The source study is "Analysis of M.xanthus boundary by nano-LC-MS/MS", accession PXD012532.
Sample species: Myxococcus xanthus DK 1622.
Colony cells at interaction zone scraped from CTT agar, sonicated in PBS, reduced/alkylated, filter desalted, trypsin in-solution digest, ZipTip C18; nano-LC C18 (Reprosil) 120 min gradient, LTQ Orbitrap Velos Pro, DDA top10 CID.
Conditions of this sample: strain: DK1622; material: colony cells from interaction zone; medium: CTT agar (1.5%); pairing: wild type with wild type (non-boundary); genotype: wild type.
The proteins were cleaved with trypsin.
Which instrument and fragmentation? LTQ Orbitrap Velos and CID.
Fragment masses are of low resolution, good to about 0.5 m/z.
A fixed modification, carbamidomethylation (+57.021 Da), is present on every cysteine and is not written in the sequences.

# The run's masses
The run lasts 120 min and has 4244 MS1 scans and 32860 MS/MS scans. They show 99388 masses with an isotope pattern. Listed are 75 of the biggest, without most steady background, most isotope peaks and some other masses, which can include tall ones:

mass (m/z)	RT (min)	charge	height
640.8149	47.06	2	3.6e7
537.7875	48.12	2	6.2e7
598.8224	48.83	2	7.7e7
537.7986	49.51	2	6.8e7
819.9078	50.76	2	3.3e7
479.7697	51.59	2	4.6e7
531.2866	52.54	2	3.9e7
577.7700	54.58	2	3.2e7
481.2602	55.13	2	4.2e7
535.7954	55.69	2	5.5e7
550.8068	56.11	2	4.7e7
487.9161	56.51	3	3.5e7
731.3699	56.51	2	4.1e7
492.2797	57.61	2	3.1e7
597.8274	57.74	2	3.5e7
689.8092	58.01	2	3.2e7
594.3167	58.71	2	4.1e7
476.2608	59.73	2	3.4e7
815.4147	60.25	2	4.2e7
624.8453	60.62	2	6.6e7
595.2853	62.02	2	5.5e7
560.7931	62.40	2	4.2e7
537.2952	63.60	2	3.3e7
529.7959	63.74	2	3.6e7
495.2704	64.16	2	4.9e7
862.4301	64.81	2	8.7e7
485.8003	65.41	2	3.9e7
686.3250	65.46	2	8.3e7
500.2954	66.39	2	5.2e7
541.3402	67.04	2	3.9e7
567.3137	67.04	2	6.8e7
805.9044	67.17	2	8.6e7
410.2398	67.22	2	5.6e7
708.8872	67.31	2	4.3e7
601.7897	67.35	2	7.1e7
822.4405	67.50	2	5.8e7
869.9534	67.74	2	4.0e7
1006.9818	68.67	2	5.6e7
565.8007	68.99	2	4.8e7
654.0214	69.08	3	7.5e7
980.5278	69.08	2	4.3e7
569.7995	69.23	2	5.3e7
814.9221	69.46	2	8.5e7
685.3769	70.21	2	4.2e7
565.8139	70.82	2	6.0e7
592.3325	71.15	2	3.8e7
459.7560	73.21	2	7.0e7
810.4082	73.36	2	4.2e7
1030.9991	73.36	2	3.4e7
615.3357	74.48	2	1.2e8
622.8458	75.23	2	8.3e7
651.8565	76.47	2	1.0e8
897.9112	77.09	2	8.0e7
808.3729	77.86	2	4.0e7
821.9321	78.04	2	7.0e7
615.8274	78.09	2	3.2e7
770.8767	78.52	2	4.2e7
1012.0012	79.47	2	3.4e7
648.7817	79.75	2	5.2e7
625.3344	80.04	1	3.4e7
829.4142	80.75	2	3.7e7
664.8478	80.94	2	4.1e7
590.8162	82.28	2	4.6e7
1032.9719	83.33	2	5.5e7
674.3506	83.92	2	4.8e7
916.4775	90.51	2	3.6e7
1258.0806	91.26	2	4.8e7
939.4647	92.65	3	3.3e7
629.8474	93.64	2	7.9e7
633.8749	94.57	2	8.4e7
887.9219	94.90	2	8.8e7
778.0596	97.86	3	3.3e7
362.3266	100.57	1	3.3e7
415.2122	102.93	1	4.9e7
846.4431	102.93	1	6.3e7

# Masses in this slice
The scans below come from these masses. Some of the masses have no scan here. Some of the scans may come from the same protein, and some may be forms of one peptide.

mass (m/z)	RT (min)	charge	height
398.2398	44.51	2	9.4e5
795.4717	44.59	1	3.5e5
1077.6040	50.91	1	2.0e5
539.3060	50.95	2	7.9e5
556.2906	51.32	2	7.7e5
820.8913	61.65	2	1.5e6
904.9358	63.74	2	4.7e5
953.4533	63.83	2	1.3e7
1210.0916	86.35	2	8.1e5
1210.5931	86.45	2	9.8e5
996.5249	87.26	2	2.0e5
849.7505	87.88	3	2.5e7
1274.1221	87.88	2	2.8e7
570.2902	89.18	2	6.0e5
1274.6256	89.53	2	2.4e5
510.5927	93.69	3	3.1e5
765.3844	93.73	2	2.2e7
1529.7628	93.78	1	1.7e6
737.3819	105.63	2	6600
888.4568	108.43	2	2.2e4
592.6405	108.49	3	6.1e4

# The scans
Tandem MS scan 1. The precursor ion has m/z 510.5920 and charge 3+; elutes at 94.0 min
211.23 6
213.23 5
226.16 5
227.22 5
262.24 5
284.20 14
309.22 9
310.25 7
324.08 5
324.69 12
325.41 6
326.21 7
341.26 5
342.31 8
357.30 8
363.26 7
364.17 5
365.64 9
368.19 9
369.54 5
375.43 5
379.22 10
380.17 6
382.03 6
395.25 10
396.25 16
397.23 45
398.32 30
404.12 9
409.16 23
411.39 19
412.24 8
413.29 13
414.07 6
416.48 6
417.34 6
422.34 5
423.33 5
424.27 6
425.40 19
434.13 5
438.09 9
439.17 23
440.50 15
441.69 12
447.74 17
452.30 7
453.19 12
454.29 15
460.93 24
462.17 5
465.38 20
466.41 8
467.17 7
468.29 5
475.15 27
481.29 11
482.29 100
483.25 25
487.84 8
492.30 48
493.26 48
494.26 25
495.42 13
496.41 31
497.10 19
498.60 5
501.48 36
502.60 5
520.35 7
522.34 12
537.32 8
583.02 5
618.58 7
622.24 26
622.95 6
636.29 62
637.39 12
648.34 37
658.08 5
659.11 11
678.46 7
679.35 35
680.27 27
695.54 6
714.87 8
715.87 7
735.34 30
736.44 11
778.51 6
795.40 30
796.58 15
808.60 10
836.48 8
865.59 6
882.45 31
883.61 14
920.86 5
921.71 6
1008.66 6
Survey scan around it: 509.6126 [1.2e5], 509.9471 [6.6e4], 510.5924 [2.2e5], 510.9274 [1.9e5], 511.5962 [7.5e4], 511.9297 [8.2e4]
Matches:
1) VDAAYQFVNLFDK, 0.99
From: Outer membrane protein P1 (MXAN_7040, Q1CWS0)
Labelled peaks: 636.29 -> y5, 648.34 -> b6, 882.45 -> y7, 735.34 -> y6, 795.40 -> b7, 409.16 -> y3, 447.74 -> b8^2, 796.58 -> b7 isotope, 883.61 -> y7 isotope, 324.69 -> b6^2, 522.34 -> y4, 637.39 -> y5 isotope, 736.44 -> y6 isotope, 368.19 -> y6^2, 520.35 -> b5, 622.95 -> y10^2

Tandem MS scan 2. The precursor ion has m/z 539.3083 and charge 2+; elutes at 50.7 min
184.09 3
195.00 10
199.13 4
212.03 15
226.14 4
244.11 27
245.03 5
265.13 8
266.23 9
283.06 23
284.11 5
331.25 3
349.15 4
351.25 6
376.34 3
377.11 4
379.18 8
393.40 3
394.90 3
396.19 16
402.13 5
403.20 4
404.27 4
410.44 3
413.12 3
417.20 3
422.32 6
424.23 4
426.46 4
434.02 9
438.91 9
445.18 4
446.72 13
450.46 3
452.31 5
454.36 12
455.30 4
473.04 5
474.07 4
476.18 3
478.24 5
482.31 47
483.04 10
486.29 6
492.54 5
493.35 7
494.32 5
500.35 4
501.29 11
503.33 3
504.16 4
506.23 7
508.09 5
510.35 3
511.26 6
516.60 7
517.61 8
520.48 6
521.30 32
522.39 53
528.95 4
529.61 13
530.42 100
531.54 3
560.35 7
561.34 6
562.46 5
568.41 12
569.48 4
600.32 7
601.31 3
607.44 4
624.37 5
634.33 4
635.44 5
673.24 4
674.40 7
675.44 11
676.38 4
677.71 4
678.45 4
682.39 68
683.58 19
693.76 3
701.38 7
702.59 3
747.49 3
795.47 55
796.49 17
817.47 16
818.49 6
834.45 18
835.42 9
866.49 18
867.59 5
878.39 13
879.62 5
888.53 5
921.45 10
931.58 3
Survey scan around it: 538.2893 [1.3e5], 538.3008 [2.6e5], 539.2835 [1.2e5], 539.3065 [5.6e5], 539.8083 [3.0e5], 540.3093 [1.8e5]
Matches:
1) NPAINNPLPK, 0.99
From: Outer membrane protein P1 (MXAN_7040, Q1CWS0)
Labelled peaks: 530.42 -> parent-H2O^2, 682.39 -> y6, 795.47 -> y7, 482.31 -> y9^2, 244.11 -> y2, 283.06 -> b3, 683.58 -> y6 isotope, 834.45 -> b8, 866.49 -> y8, 796.49 -> y7 isotope, 817.47 -> b8-NH3, 396.19 -> b4, 212.03 -> b2, 454.36 -> y4, 568.41 -> y5, 195.00 -> b2-NH3, 434.02 -> y8^2, 835.42 -> b8 isotope, 266.23 -> b3-NH3, 265.13 -> b3-H2O, 379.18 -> b4-NH3, 818.49 -> b8-NH3 isotope, 867.59 -> y8 isotope, 624.37 -> b6, 226.14 -> y2-H2O, 569.48 -> y5 isotope, 455.30 -> y4 isotope, 184.09 -> a2, 510.35 -> b5, 931.58 -> b9

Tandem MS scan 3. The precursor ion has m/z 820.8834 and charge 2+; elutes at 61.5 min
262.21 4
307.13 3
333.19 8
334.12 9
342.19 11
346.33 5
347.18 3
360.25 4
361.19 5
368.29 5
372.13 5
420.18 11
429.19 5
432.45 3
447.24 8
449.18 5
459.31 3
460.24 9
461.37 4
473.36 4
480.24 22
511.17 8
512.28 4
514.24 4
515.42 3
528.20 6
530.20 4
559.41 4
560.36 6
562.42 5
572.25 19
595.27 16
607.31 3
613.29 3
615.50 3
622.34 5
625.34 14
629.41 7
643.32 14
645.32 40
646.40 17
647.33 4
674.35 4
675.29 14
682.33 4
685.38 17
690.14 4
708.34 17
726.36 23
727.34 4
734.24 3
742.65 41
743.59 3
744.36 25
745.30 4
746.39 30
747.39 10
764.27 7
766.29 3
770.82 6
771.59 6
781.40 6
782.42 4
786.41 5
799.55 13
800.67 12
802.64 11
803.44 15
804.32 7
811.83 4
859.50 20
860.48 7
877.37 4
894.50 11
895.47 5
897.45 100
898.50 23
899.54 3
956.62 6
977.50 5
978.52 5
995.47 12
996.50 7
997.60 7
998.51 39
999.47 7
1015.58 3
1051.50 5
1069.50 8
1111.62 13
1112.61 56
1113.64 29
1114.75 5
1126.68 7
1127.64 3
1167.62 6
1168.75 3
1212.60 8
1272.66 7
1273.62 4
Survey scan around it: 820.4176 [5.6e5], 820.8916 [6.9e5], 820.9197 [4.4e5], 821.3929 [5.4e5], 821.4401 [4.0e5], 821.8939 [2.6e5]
Matches:
1) SPDETLTPDLPDANR, 0.90
From: Outer membrane protein P1 (MXAN_7040, Q1CWS0)
Labelled peaks: 897.45 -> y8, 998.51 -> y9, 744.36 -> b7, 898.50 -> y8 isotope, 726.36 -> b7-H2O, 572.25 -> y5, 685.38 -> y6, 643.32 -> b6, 625.34 -> b6-H2O, 1111.62 -> y10, 342.19 -> y3-H2O, 1069.50 -> b10, 1212.60 -> y11, 999.47 -> y9 isotope, 429.19 -> b4, 1051.50 -> b10-H2O, 360.25 -> y3, 530.20 -> b5, 745.30 -> b7 isotope, 727.34 -> b7-H2O isotope

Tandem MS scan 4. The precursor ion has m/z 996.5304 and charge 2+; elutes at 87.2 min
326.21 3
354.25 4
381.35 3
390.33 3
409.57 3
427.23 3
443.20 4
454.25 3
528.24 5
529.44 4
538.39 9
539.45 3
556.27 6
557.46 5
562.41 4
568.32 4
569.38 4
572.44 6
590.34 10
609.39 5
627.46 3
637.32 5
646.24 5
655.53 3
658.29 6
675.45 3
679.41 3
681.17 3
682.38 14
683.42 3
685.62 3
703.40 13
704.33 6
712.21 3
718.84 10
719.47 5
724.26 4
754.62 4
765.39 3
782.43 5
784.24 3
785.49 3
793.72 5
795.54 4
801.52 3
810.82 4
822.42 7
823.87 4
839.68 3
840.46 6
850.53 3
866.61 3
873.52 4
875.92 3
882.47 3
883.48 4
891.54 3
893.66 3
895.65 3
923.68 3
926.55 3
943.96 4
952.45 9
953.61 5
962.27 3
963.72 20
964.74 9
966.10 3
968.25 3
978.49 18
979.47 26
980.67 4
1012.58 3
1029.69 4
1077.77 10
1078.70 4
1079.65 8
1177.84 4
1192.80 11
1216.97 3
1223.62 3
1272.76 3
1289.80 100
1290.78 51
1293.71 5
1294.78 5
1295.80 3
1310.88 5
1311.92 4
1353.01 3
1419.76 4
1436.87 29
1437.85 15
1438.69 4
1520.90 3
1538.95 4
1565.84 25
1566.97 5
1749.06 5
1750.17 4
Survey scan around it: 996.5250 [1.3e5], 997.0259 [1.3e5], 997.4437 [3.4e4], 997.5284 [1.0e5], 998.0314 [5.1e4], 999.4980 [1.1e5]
Compared with scan 2, this peptide measures about 914.44 Da heavier. Recurring here: scan 2's y5, y6, y7 and y8. Shifted by that mass: scan 2's b4 to 1310.88 (b12 here), b6 to 1538.95 (b14 here), b8 to 1749.06 (b16 here).
Matches:
1) ELAIEFPDNPAINNPLPK, 0.99
From: Outer membrane protein P1 (MXAN_7040, Q1CWS0)
Labelled peaks: 1289.80 -> y12, 1290.78 -> y12 isotope, 1436.87 -> y13, 1565.84 -> y14, 963.72 -> y9, 1437.85 -> y13 isotope, 682.38 -> y6, 703.40 -> b6, 1192.80 -> y11, 1077.77 -> y10, 718.84 -> y13^2, 538.39 -> b5-H2O, 964.74 -> y9 isotope, 704.33 -> b6 isotope, 556.27 -> b5, 1749.06 -> b16, 1293.71 -> b12-NH3, 1310.88 -> b12, 782.43 -> b7-H2O, 1566.97 -> y14 isotope, 1294.78 -> b12-NH3 isotope, 568.32 -> y5, 1311.92 -> b12 isotope, 1419.76 -> y13-NH3, 1029.69 -> b9, 1538.95 -> b14, 795.54 -> y7, 1078.70 -> y10 isotope, 1272.76 -> y12-NH3, 675.45 -> a6, 1520.90 -> b14-H2O, 1012.58 -> b9-NH3, 427.23 -> b4, 866.61 -> y8, 683.42 -> y6 isotope

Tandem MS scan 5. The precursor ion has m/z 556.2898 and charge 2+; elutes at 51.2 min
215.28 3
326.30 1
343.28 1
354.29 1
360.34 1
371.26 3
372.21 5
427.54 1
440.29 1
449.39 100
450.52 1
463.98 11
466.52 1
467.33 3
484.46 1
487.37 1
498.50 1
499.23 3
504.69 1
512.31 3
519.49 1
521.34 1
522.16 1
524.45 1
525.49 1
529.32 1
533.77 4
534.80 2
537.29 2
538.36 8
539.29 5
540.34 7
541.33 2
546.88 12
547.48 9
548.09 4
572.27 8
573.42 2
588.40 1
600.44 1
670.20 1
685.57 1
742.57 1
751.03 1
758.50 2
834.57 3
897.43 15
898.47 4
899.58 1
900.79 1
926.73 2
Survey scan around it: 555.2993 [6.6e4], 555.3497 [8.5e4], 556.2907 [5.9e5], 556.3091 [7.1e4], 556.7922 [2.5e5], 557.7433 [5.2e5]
Against scan 3, the neutral mass is about 529.19 Da lighter. Recurring here: that scan's y5 and y8. Shifted by that mass: that scan's b7 to 215.28 (b2 here), b10 to 540.34 (b5 here).
Matches:
1) LTPDLPDANR, 0.55
From: Outer membrane protein P1 (MXAN_7040, Q1CWS0), if the peptide is right
Labelled peaks: 449.39 -> y8^2, 897.43 -> y8, 546.88 -> parent-H2O^2, 572.27 -> y5, 540.34 -> b5, 898.47 -> y8 isotope, 215.28 -> b2, 512.31 -> a5, 541.33 -> b5 isotope, 573.42 -> y5 isotope

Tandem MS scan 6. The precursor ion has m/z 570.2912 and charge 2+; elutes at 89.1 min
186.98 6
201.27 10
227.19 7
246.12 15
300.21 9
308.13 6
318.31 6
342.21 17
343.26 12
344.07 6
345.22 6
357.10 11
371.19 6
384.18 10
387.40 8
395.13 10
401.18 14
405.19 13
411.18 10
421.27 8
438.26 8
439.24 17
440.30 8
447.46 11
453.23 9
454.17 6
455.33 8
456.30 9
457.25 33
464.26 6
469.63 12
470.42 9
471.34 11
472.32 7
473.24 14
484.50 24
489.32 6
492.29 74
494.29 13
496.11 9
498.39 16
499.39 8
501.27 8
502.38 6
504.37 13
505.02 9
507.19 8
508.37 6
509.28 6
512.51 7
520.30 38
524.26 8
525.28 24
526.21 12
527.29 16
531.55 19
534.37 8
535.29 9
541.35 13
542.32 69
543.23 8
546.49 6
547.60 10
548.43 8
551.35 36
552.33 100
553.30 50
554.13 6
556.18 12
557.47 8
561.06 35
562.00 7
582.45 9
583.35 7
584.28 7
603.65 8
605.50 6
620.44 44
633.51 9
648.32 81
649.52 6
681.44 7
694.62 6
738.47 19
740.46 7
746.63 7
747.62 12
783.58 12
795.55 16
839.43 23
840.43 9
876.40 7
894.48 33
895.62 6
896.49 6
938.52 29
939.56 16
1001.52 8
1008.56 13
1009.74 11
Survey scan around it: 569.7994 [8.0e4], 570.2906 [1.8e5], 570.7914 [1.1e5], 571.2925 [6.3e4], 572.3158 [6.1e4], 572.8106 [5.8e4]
Against scan 1, this peptide measures about 390.19 Da lighter. Shared peaks include scan 1's b5, b6 and b7. Shifted by that mass: that scan's y5 to 246.12 (y2 here), y6 to 345.22 (y3 here), y7 to 492.29 (y4 here).
Matches:
1) VDAAYQFVNL, 0.99
From: Outer membrane protein P1 (MXAN_7040, Q1CWS0)
Labelled peaks: 648.32 -> b6, 492.29 -> y4, 620.44 -> y5, 520.30 -> b5, 561.06 -> parent-H2O^2, 894.48 -> b8, 795.55 -> b7, 246.12 -> y2, 1008.56 -> b9, 783.58 -> y6, 357.10 -> b4, 876.40 -> b8-H2O, 345.22 -> y3, 895.62 -> b8 isotope, 649.52 -> b6 isotope

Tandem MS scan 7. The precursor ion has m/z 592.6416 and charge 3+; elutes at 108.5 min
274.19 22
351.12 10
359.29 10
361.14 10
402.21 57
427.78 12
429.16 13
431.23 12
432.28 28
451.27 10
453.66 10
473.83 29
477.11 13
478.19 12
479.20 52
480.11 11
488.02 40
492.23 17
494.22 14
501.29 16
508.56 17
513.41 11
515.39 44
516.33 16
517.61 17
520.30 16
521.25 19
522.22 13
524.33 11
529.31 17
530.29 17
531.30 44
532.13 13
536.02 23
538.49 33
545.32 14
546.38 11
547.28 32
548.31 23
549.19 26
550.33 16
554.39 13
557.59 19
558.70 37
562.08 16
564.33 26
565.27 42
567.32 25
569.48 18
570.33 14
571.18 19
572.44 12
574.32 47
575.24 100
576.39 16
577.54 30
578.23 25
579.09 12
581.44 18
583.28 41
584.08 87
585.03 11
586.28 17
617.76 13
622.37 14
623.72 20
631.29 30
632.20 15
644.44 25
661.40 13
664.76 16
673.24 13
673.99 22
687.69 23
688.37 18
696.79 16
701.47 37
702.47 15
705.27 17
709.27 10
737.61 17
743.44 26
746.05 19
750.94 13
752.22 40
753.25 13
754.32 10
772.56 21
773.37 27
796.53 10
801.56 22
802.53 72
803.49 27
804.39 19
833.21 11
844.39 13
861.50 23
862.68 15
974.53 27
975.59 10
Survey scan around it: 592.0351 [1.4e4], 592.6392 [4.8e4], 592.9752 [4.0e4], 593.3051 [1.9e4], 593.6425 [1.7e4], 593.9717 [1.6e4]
Matches:
1) FHLGGEYGITDALQVR, 0.99
From: Outer membrane protein P1 (MXAN_7040, Q1CWS0)
Labelled peaks: 802.53 -> y7, 402.21 -> y3, 515.39 -> y4, 488.02 -> b9^2, 752.22 -> b14^2, 701.47 -> y6, 538.49 -> b10^2, 974.53 -> b9, 803.49 -> y7 isotope, 861.50 -> b8, 274.19 -> y2, 801.56 -> b15^2, 516.33 -> y4 isotope, 702.47 -> y6 isotope, 862.68 -> b8 isotope, 661.40 -> y12^2, 431.23 -> b8^2, 975.59 -> b9 isotope

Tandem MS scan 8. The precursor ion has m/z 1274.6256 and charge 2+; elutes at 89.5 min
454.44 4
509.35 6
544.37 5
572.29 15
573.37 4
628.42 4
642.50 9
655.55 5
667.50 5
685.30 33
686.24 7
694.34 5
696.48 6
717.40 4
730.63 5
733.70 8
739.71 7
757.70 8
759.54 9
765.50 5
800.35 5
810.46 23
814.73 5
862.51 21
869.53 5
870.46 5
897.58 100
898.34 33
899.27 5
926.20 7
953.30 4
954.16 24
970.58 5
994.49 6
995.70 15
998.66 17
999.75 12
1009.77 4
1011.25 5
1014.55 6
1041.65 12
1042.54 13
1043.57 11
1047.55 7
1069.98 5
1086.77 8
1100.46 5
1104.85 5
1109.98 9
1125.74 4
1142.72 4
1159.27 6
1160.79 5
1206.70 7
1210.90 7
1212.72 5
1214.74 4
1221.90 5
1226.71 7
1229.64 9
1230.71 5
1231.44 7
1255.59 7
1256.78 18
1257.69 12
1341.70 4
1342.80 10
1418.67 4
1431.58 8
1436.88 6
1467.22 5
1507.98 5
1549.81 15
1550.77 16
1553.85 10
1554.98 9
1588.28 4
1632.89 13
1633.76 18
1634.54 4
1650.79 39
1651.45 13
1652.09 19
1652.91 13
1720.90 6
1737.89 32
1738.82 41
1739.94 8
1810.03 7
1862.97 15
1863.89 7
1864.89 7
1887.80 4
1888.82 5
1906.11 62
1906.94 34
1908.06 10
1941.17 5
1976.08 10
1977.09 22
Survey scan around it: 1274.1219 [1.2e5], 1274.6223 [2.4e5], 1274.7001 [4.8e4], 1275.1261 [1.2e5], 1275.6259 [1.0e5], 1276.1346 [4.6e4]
Matches:
1) AGVLWDPAPSPDETLTPDLPDANR isolated at M+1, 0.90
From: Outer membrane protein P1 (MXAN_7040, Q1CWS0)
Labelled peaks: 897.58 -> y8, 1906.11 -> y18, 1738.82 -> y16 isotope, 1650.79 -> b16, 1906.94 -> y18 isotope, 685.30 -> y6, 1737.89 -> y16, 810.46 -> b8, 998.66 -> y9, 1550.77 -> b15 isotope, 1862.97 -> b18, 572.29 -> y5, 1549.81 -> b15, 1632.89 -> b16-H2O, 999.75 -> y9 isotope, 1553.85 -> y14, 1976.08 -> b19, 1229.64 -> y23-H2O^2, 1554.98 -> y14 isotope, 642.50 -> b6, 686.24 -> y6 isotope, 1206.70 -> b12, 1863.89 -> b18 isotope, 509.35 -> b5-H2O, 1436.88 -> b14, 994.49 -> b10, 1720.90 -> y16-NH3, 667.50 -> y6-H2O, 869.53 -> y16^2, 1011.25 -> y19^2, 1212.72 -> y11, 1160.79 -> y21^2, 800.35 -> y7, 573.37 -> y5 isotope, 1341.70 -> y12, 1418.67 -> b14-H2O

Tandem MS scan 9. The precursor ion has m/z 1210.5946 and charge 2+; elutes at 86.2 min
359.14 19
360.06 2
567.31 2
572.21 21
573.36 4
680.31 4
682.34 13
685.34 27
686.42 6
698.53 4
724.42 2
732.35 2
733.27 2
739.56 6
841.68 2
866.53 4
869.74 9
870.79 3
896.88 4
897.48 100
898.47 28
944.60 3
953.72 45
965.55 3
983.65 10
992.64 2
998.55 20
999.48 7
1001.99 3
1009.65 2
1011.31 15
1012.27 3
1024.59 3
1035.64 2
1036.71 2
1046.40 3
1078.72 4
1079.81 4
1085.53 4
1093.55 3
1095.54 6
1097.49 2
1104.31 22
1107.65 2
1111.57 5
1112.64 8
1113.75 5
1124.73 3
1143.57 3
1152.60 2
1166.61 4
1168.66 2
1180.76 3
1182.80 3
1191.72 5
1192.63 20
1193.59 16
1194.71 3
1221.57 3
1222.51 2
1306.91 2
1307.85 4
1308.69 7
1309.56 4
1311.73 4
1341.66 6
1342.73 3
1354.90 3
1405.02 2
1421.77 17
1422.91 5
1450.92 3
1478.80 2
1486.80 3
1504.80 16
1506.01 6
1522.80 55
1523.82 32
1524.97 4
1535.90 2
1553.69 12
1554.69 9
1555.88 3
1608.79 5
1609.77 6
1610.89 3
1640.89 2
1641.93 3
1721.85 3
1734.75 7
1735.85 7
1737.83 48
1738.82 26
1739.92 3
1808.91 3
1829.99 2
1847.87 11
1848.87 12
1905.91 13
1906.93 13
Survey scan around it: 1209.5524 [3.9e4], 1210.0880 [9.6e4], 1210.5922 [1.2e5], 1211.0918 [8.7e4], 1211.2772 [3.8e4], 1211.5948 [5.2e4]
Matches:
1) VLWDPAPSPDETLTPDLPDADR, 0.99
From: Outer membrane protein P1 (MXAN_7040, Q1CWS0) (or a close relative)
Labelled peaks: 1522.80 -> b14, 953.72 -> y18^2, 1523.82 -> b14 isotope, 898.47 -> y8, 1738.82 -> y16, 1421.77 -> b13, 1504.80 -> b14-H2O, 1011.31 -> y19^2, 682.34 -> b6, 1906.93 -> y18, 1848.87 -> b17 isotope, 1847.87 -> b17, 869.74 -> y16^2, 1112.64 -> y10, 1734.75 -> b16, 1308.69 -> b12, 1735.85 -> b16 isotope, 999.48 -> y9, 1422.91 -> b13 isotope, 1113.75 -> y10 isotope, 866.53 -> b8, 1309.56 -> b12 isotope, 1721.85 -> y16-NH3, 1739.92 -> y16 isotope, 1829.99 -> b17-H2O

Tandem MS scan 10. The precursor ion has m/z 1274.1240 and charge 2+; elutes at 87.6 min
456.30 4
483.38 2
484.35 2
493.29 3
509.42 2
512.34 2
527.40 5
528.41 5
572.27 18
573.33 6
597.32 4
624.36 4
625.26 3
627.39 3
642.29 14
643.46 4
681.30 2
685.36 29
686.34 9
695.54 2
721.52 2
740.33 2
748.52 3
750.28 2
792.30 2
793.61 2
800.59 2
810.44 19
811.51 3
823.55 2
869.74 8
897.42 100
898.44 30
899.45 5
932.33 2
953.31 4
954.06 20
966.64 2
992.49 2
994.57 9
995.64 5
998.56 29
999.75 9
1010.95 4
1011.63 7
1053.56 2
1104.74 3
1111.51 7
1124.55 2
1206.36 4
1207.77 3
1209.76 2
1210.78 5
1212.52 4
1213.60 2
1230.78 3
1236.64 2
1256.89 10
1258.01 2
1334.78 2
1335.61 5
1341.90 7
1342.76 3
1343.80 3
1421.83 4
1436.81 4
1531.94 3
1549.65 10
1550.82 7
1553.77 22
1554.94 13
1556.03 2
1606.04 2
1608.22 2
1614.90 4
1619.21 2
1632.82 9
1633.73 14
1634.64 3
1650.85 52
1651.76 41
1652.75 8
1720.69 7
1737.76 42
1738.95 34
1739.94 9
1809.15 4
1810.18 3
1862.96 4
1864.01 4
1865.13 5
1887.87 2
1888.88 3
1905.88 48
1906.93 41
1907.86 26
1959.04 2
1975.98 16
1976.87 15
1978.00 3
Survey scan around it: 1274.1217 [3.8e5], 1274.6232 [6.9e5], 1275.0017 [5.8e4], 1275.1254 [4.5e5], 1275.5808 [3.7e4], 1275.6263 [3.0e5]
Against scan 3, the neutral mass is about 906.48 Da heavier. Recurring here: scan 3's y5, y6, y8, y9, y10 and y11. Shifted by that mass: scan 3's b4 to 1335.61 (b13 here), b5 to 1436.81 (b14 here), b6 to 1549.65 (b15 here), b7 to 1650.85 (b16 here), b10 to 1975.98 (b19 here).
Matches:
1) AGVLWDPAPSPDETLTPDLPDANR, 0.99
From: Outer membrane protein P1 (MXAN_7040, Q1CWS0)
Labelled peaks: 897.42 -> y8, 1650.85 -> b16, 1905.88 -> y18, 1737.76 -> y16, 1906.93 -> y18 isotope, 1651.76 -> b16 isotope, 1738.95 -> y16 isotope, 898.44 -> y8 isotope, 998.56 -> y9, 685.36 -> y6, 1553.77 -> y14, 810.44 -> b8, 572.27 -> y5, 1975.98 -> b19, 1976.87 -> b19 isotope, 642.29 -> b6, 1633.73 -> b16-NH3, 1554.94 -> y14 isotope, 1549.65 -> b15, 686.34 -> y6 isotope, 1632.82 -> b16-H2O, 999.75 -> y9 isotope, 994.57 -> b10, 869.74 -> y16^2, 1550.82 -> b15 isotope, 1111.51 -> y10, 573.33 -> y5 isotope, 995.64 -> b10 isotope, 1335.61 -> b13, 527.40 -> b5, 1864.01 -> b18 isotope, 1010.95 -> y19^2, 1436.81 -> b14, 624.36 -> b6-H2O, 1212.52 -> y11, 643.46 -> b6 isotope, 1862.96 -> b18, 1634.64 -> b16-NH3 isotope, 811.51 -> b8 isotope, 1888.88 -> y18-NH3, 1213.60 -> y11 isotope, 509.42 -> b5-H2O, 1887.87 -> y18-H2O

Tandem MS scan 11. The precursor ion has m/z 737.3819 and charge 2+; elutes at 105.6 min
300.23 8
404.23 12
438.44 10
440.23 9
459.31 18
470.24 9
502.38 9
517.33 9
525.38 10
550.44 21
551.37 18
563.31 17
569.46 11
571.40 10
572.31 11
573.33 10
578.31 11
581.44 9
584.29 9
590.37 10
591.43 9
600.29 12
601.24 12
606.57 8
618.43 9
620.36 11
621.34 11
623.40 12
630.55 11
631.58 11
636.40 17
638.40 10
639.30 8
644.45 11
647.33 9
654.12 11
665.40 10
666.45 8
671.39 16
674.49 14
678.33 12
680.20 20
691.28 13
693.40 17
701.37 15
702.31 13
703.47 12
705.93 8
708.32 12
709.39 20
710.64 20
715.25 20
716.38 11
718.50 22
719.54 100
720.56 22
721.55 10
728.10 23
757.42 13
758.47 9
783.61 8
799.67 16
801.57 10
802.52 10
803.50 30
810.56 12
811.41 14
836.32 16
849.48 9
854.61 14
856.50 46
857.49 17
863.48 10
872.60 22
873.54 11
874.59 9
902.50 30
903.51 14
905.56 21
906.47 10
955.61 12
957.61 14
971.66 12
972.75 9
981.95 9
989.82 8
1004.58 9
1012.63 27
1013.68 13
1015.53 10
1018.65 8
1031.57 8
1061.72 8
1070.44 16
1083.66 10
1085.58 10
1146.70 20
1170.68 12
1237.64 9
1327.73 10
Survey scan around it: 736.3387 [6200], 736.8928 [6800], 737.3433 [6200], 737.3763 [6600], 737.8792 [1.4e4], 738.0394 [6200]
Matches:
1) FGVSAGVGYSFGAVR, 0.90
From: Outer membrane protein P1 (MXAN_7040, Q1CWS0)
Labelled peaks: 856.50 -> y8, 1012.63 -> y10, 857.49 -> y8 isotope, 636.40 -> y6, 799.67 -> y7, 1013.68 -> y10 isotope, 600.29 -> b7-H2O, 955.61 -> y9, 1170.68 -> y12, 1083.66 -> y11, 618.43 -> b7

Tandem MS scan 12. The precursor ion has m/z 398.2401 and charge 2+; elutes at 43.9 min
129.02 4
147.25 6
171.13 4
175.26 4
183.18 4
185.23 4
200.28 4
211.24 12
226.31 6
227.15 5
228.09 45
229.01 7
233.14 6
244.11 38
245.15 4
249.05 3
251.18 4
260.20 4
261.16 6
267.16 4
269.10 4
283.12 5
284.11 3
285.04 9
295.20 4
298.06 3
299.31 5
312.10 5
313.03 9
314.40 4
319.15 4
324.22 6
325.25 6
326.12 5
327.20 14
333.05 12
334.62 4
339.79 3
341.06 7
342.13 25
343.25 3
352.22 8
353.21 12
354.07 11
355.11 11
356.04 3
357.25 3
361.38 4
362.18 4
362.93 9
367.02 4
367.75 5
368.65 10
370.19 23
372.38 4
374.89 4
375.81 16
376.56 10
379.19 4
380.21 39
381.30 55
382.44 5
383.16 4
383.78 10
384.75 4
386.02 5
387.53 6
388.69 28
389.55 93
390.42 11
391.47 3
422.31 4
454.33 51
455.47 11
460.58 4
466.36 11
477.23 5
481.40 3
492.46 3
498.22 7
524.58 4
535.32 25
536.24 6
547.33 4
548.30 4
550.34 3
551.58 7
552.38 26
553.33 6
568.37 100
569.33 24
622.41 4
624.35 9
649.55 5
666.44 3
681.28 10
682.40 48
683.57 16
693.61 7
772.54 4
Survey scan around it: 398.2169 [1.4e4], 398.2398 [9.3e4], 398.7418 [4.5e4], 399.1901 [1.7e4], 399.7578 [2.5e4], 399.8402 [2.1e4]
Against scan 2, this peptide measures about 282.14 Da lighter. Recurring here: that scan's y2, y4, y5 and y6. Shifted by that mass: scan 2's b5 to 228.09 (b2 here), b6 to 342.13 (b3 here), b8 to 552.38 (b5 here).
Matches:
1) INNPLPK, 0.99
From: Outer membrane protein P1 (MXAN_7040, Q1CWS0)
Labelled peaks: 568.37 -> y5, 389.55 -> parent-H2O^2, 454.33 -> y4, 682.40 -> y6, 228.09 -> b2, 244.11 -> y2, 552.38 -> b5, 342.13 -> b3, 535.32 -> b5-NH3, 569.33 -> y5 isotope, 683.57 -> y6 isotope, 211.24 -> b2-NH3, 455.47 -> y4 isotope, 147.25 -> y1, 553.33 -> b5 isotope, 324.22 -> b3-H2O, 536.24 -> b5-NH3 isotope

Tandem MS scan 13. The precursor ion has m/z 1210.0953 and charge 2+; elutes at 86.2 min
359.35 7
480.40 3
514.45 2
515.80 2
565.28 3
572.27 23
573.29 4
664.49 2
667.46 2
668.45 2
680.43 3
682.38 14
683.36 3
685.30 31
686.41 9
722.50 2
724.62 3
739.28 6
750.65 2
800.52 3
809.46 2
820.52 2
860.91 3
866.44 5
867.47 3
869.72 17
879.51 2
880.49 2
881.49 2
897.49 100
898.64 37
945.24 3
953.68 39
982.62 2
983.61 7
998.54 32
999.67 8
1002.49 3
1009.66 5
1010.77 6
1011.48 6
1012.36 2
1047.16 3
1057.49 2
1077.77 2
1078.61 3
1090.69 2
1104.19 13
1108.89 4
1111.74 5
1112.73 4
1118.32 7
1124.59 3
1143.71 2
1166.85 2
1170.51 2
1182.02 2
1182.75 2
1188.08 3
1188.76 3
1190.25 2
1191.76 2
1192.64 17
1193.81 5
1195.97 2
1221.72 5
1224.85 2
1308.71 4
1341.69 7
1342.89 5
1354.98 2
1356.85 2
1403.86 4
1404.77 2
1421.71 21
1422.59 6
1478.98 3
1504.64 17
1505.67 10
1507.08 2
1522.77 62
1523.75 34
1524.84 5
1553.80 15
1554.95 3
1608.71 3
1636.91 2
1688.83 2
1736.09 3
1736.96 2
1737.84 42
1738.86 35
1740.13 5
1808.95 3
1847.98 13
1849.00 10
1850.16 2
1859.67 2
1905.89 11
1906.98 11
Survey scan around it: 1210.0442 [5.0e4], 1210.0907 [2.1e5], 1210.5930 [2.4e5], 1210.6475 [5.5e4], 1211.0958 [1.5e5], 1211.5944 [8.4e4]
Relative to scan 10, this peptide measures about 128.06 Da lighter. Shared peaks include that scan's y6, y8, y9, y10, y14, y16, y16^2 and y18. Shifted by that mass: that scan's b6 to 514.45 (b4 here), b8 to 682.38 (b6 here), b10 to 866.44 (b8 here), b14 to 1308.71 (b12 here), b15 to 1421.71 (b13 here).
Matches:
1) VLWDPAPSPDETLTPDLPDANR, 0.99
From: Outer membrane protein P1 (MXAN_7040, Q1CWS0)
Labelled peaks: 897.49 -> y8, 1522.77 -> b14, 1737.84 -> y16, 953.68 -> y18^2, 898.64 -> y8 isotope, 1738.86 -> y16 isotope, 1523.75 -> b14 isotope, 998.54 -> y9, 685.30 -> y6, 572.27 -> y5, 1421.71 -> b13, 869.72 -> y16^2, 1504.64 -> b14-H2O, 1553.80 -> y14, 682.38 -> b6, 1847.98 -> b17, 1104.19 -> y20^2, 1905.89 -> y18, 1906.98 -> y18 isotope, 1505.67 -> b14-H2O isotope, 1849.00 -> b17 isotope, 686.41 -> y6 isotope, 999.67 -> y9 isotope, 1341.69 -> y12, 1422.59 -> b13 isotope, 866.44 -> b8, 1111.74 -> y10, 1342.89 -> y12 isotope, 1112.73 -> y10 isotope, 1308.71 -> b12, 573.29 -> y5 isotope, 683.36 -> b6 isotope, 867.47 -> b8 isotope, 800.52 -> y7, 1554.95 -> y14 isotope, 1808.95 -> y17, 1078.61 -> b10, 668.45 -> y6-NH3, 667.46 -> y6-H2O, 880.49 -> y8-NH3, 879.51 -> y8-H2O, 664.49 -> b6-H2O, 514.45 -> b4

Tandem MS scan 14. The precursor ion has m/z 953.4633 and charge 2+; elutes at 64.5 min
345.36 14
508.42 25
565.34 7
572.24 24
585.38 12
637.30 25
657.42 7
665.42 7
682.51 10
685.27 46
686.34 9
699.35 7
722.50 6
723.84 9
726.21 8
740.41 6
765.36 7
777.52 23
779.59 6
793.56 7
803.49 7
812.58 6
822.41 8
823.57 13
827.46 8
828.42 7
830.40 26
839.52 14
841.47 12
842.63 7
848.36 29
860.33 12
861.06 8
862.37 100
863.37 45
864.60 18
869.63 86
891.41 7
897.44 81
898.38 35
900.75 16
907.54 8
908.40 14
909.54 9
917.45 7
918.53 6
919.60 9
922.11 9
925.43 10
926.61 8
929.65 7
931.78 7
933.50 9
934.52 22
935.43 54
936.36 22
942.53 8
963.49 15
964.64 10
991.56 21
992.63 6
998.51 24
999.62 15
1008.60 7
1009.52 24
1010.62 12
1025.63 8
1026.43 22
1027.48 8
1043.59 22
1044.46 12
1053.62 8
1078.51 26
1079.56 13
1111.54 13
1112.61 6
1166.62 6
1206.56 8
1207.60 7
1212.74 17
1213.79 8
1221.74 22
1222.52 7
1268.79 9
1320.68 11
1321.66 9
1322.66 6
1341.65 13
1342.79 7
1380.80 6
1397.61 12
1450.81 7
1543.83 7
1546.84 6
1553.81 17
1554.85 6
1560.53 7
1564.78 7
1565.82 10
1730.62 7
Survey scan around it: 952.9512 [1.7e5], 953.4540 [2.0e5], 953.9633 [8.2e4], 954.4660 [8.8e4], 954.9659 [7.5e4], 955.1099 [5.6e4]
Compared with scan 3, this peptide measures about 265.16 Da heavier. Recurring here: scan 3's y5, y6, y8, y9, y10 and y11. Moved by the same mass: that scan's b6 to 908.40 (b9 here), b7 to 1009.52 (b10 here).
Matches:
1) PAPSPDETLTPDLPDANR, 0.99
From: Outer membrane protein P1 (MXAN_7040, Q1CWS0)
Labelled peaks: 869.63 -> y16^2, 897.44 -> y8, 685.27 -> y6, 898.38 -> y8 isotope, 998.51 -> y9, 572.24 -> y5, 1009.52 -> b10, 777.52 -> y14^2, 991.56 -> b10-H2O, 1553.81 -> y14, 1212.74 -> y11, 999.62 -> y9 isotope, 908.40 -> b9, 1341.65 -> y12, 1111.54 -> y10, 1010.62 -> b10 isotope, 686.34 -> y6 isotope, 909.54 -> b9 isotope, 1213.79 -> y11 isotope, 1342.79 -> y12 isotope, 891.41 -> b9-NH3, 565.34 -> b6, 1554.85 -> y14 isotope, 1112.61 -> y10 isotope, 1546.84 -> b15, 992.63 -> b10-H2O isotope

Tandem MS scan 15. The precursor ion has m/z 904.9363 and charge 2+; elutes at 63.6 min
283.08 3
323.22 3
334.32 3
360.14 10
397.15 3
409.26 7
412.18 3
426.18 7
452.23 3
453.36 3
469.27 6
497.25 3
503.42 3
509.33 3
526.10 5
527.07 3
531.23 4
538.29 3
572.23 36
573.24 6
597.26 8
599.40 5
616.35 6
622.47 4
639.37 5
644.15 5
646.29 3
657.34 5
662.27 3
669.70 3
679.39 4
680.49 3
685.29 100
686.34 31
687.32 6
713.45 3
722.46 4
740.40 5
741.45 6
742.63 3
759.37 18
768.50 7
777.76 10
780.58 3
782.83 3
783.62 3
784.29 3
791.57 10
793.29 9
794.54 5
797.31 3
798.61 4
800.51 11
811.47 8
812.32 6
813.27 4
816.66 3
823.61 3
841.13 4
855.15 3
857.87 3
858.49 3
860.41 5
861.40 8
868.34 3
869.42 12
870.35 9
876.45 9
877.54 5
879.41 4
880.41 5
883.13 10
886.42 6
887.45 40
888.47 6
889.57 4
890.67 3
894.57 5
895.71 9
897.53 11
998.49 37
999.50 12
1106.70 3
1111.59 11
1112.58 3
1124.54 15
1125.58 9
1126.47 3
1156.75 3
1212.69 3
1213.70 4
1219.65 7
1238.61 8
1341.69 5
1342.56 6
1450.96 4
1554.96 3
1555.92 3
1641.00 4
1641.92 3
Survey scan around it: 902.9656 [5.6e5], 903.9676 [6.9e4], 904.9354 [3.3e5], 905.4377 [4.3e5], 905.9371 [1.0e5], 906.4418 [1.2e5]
Relative to scan 14, the neutral mass is about 97.05 Da lighter. Shared peaks include scan 14's y6, y8, y9, y10, y11, y12, y14^2 and y16^2. Moved by the same mass: that scan's b9 to 811.47 (b8 here).
Matches:
1) APSPDETLTPDLPDANR, 0.99
From: Outer membrane protein P1 (MXAN_7040, Q1CWS0)
Labelled peaks: 685.29 -> y6, 998.49 -> y9, 572.23 -> y5, 686.34 -> y6 isotope, 1124.54 -> b11, 999.50 -> y9 isotope, 869.42 -> y16^2, 897.53 -> y8, 800.51 -> y7, 1111.59 -> y10, 777.76 -> y14^2, 360.14 -> y3, 895.71 -> parent-H2O^2, 793.29 -> b8-H2O, 1125.58 -> b11 isotope, 811.47 -> b8, 597.26 -> b6, 1219.65 -> b12-H2O, 573.24 -> y5 isotope, 1341.69 -> y12, 894.57 -> b9-H2O, 880.41 -> y8-NH3, 879.41 -> y8-H2O, 1112.58 -> y10 isotope, 1212.69 -> y11

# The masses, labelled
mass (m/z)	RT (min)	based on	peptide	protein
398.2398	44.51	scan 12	INNPLPK	Outer membrane protein P1 (Q1CWS0)
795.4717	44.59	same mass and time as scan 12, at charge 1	INNPLPK	Outer membrane protein P1 (Q1CWS0)
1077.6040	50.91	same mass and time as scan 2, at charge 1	NPAINNPLPK	Outer membrane protein P1 (Q1CWS0)
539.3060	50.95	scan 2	NPAINNPLPK	Outer membrane protein P1 (Q1CWS0)
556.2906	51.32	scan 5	LTPDLPDANR (uncertain)	Outer membrane protein P1 (Q1CWS0), if the peptide is right
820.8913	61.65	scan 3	SPDETLTPDLPDANR	Outer membrane protein P1 (Q1CWS0)
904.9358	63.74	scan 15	APSPDETLTPDLPDANR	Outer membrane protein P1 (Q1CWS0)
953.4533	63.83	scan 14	PAPSPDETLTPDLPDANR	Outer membrane protein P1 (Q1CWS0)
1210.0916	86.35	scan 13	VLWDPAPSPDETLTPDLPDANR	Outer membrane protein P1 (Q1CWS0)
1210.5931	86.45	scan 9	VLWDPAPSPDETLTPDLPDADR	Outer membrane protein P1 (Q1CWS0) (or a close relative)
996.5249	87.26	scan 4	ELAIEFPDNPAINNPLPK	Outer membrane protein P1 (Q1CWS0)
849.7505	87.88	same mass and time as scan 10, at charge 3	AGVLWDPAPSPDETLTPDLPDANR	Outer membrane protein P1 (Q1CWS0)
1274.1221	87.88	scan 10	AGVLWDPAPSPDETLTPDLPDANR	Outer membrane protein P1 (Q1CWS0)
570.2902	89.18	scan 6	VDAAYQFVNL	Outer membrane protein P1 (Q1CWS0)
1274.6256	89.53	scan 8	AGVLWDPAPSPDETLTPDLPDANR isolated at M+1	Outer membrane protein P1 (Q1CWS0)
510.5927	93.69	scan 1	VDAAYQFVNLFDK	Outer membrane protein P1 (Q1CWS0)
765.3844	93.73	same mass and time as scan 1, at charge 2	VDAAYQFVNLFDK	Outer membrane protein P1 (Q1CWS0)
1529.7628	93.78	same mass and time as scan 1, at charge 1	VDAAYQFVNLFDK	Outer membrane protein P1 (Q1CWS0)
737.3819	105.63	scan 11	FGVSAGVGYSFGAVR	Outer membrane protein P1 (Q1CWS0)
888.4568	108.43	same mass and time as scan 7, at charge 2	FHLGGEYGITDALQVR	Outer membrane protein P1 (Q1CWS0)
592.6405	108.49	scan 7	FHLGGEYGITDALQVR	Outer membrane protein P1 (Q1CWS0)

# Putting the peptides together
- Scans 1, 2, 3, 4, 6, 7, 8, 9, 10, 11, 12, 13, 14 and 15: 13 peptides of Outer membrane protein P1 (MXAN_7040, Q1CWS0). These scans cover residues 279-296 and 304-371 of its 397 residues. 1 of the peptides could also come from a close relative. Scan 5 may belong here too.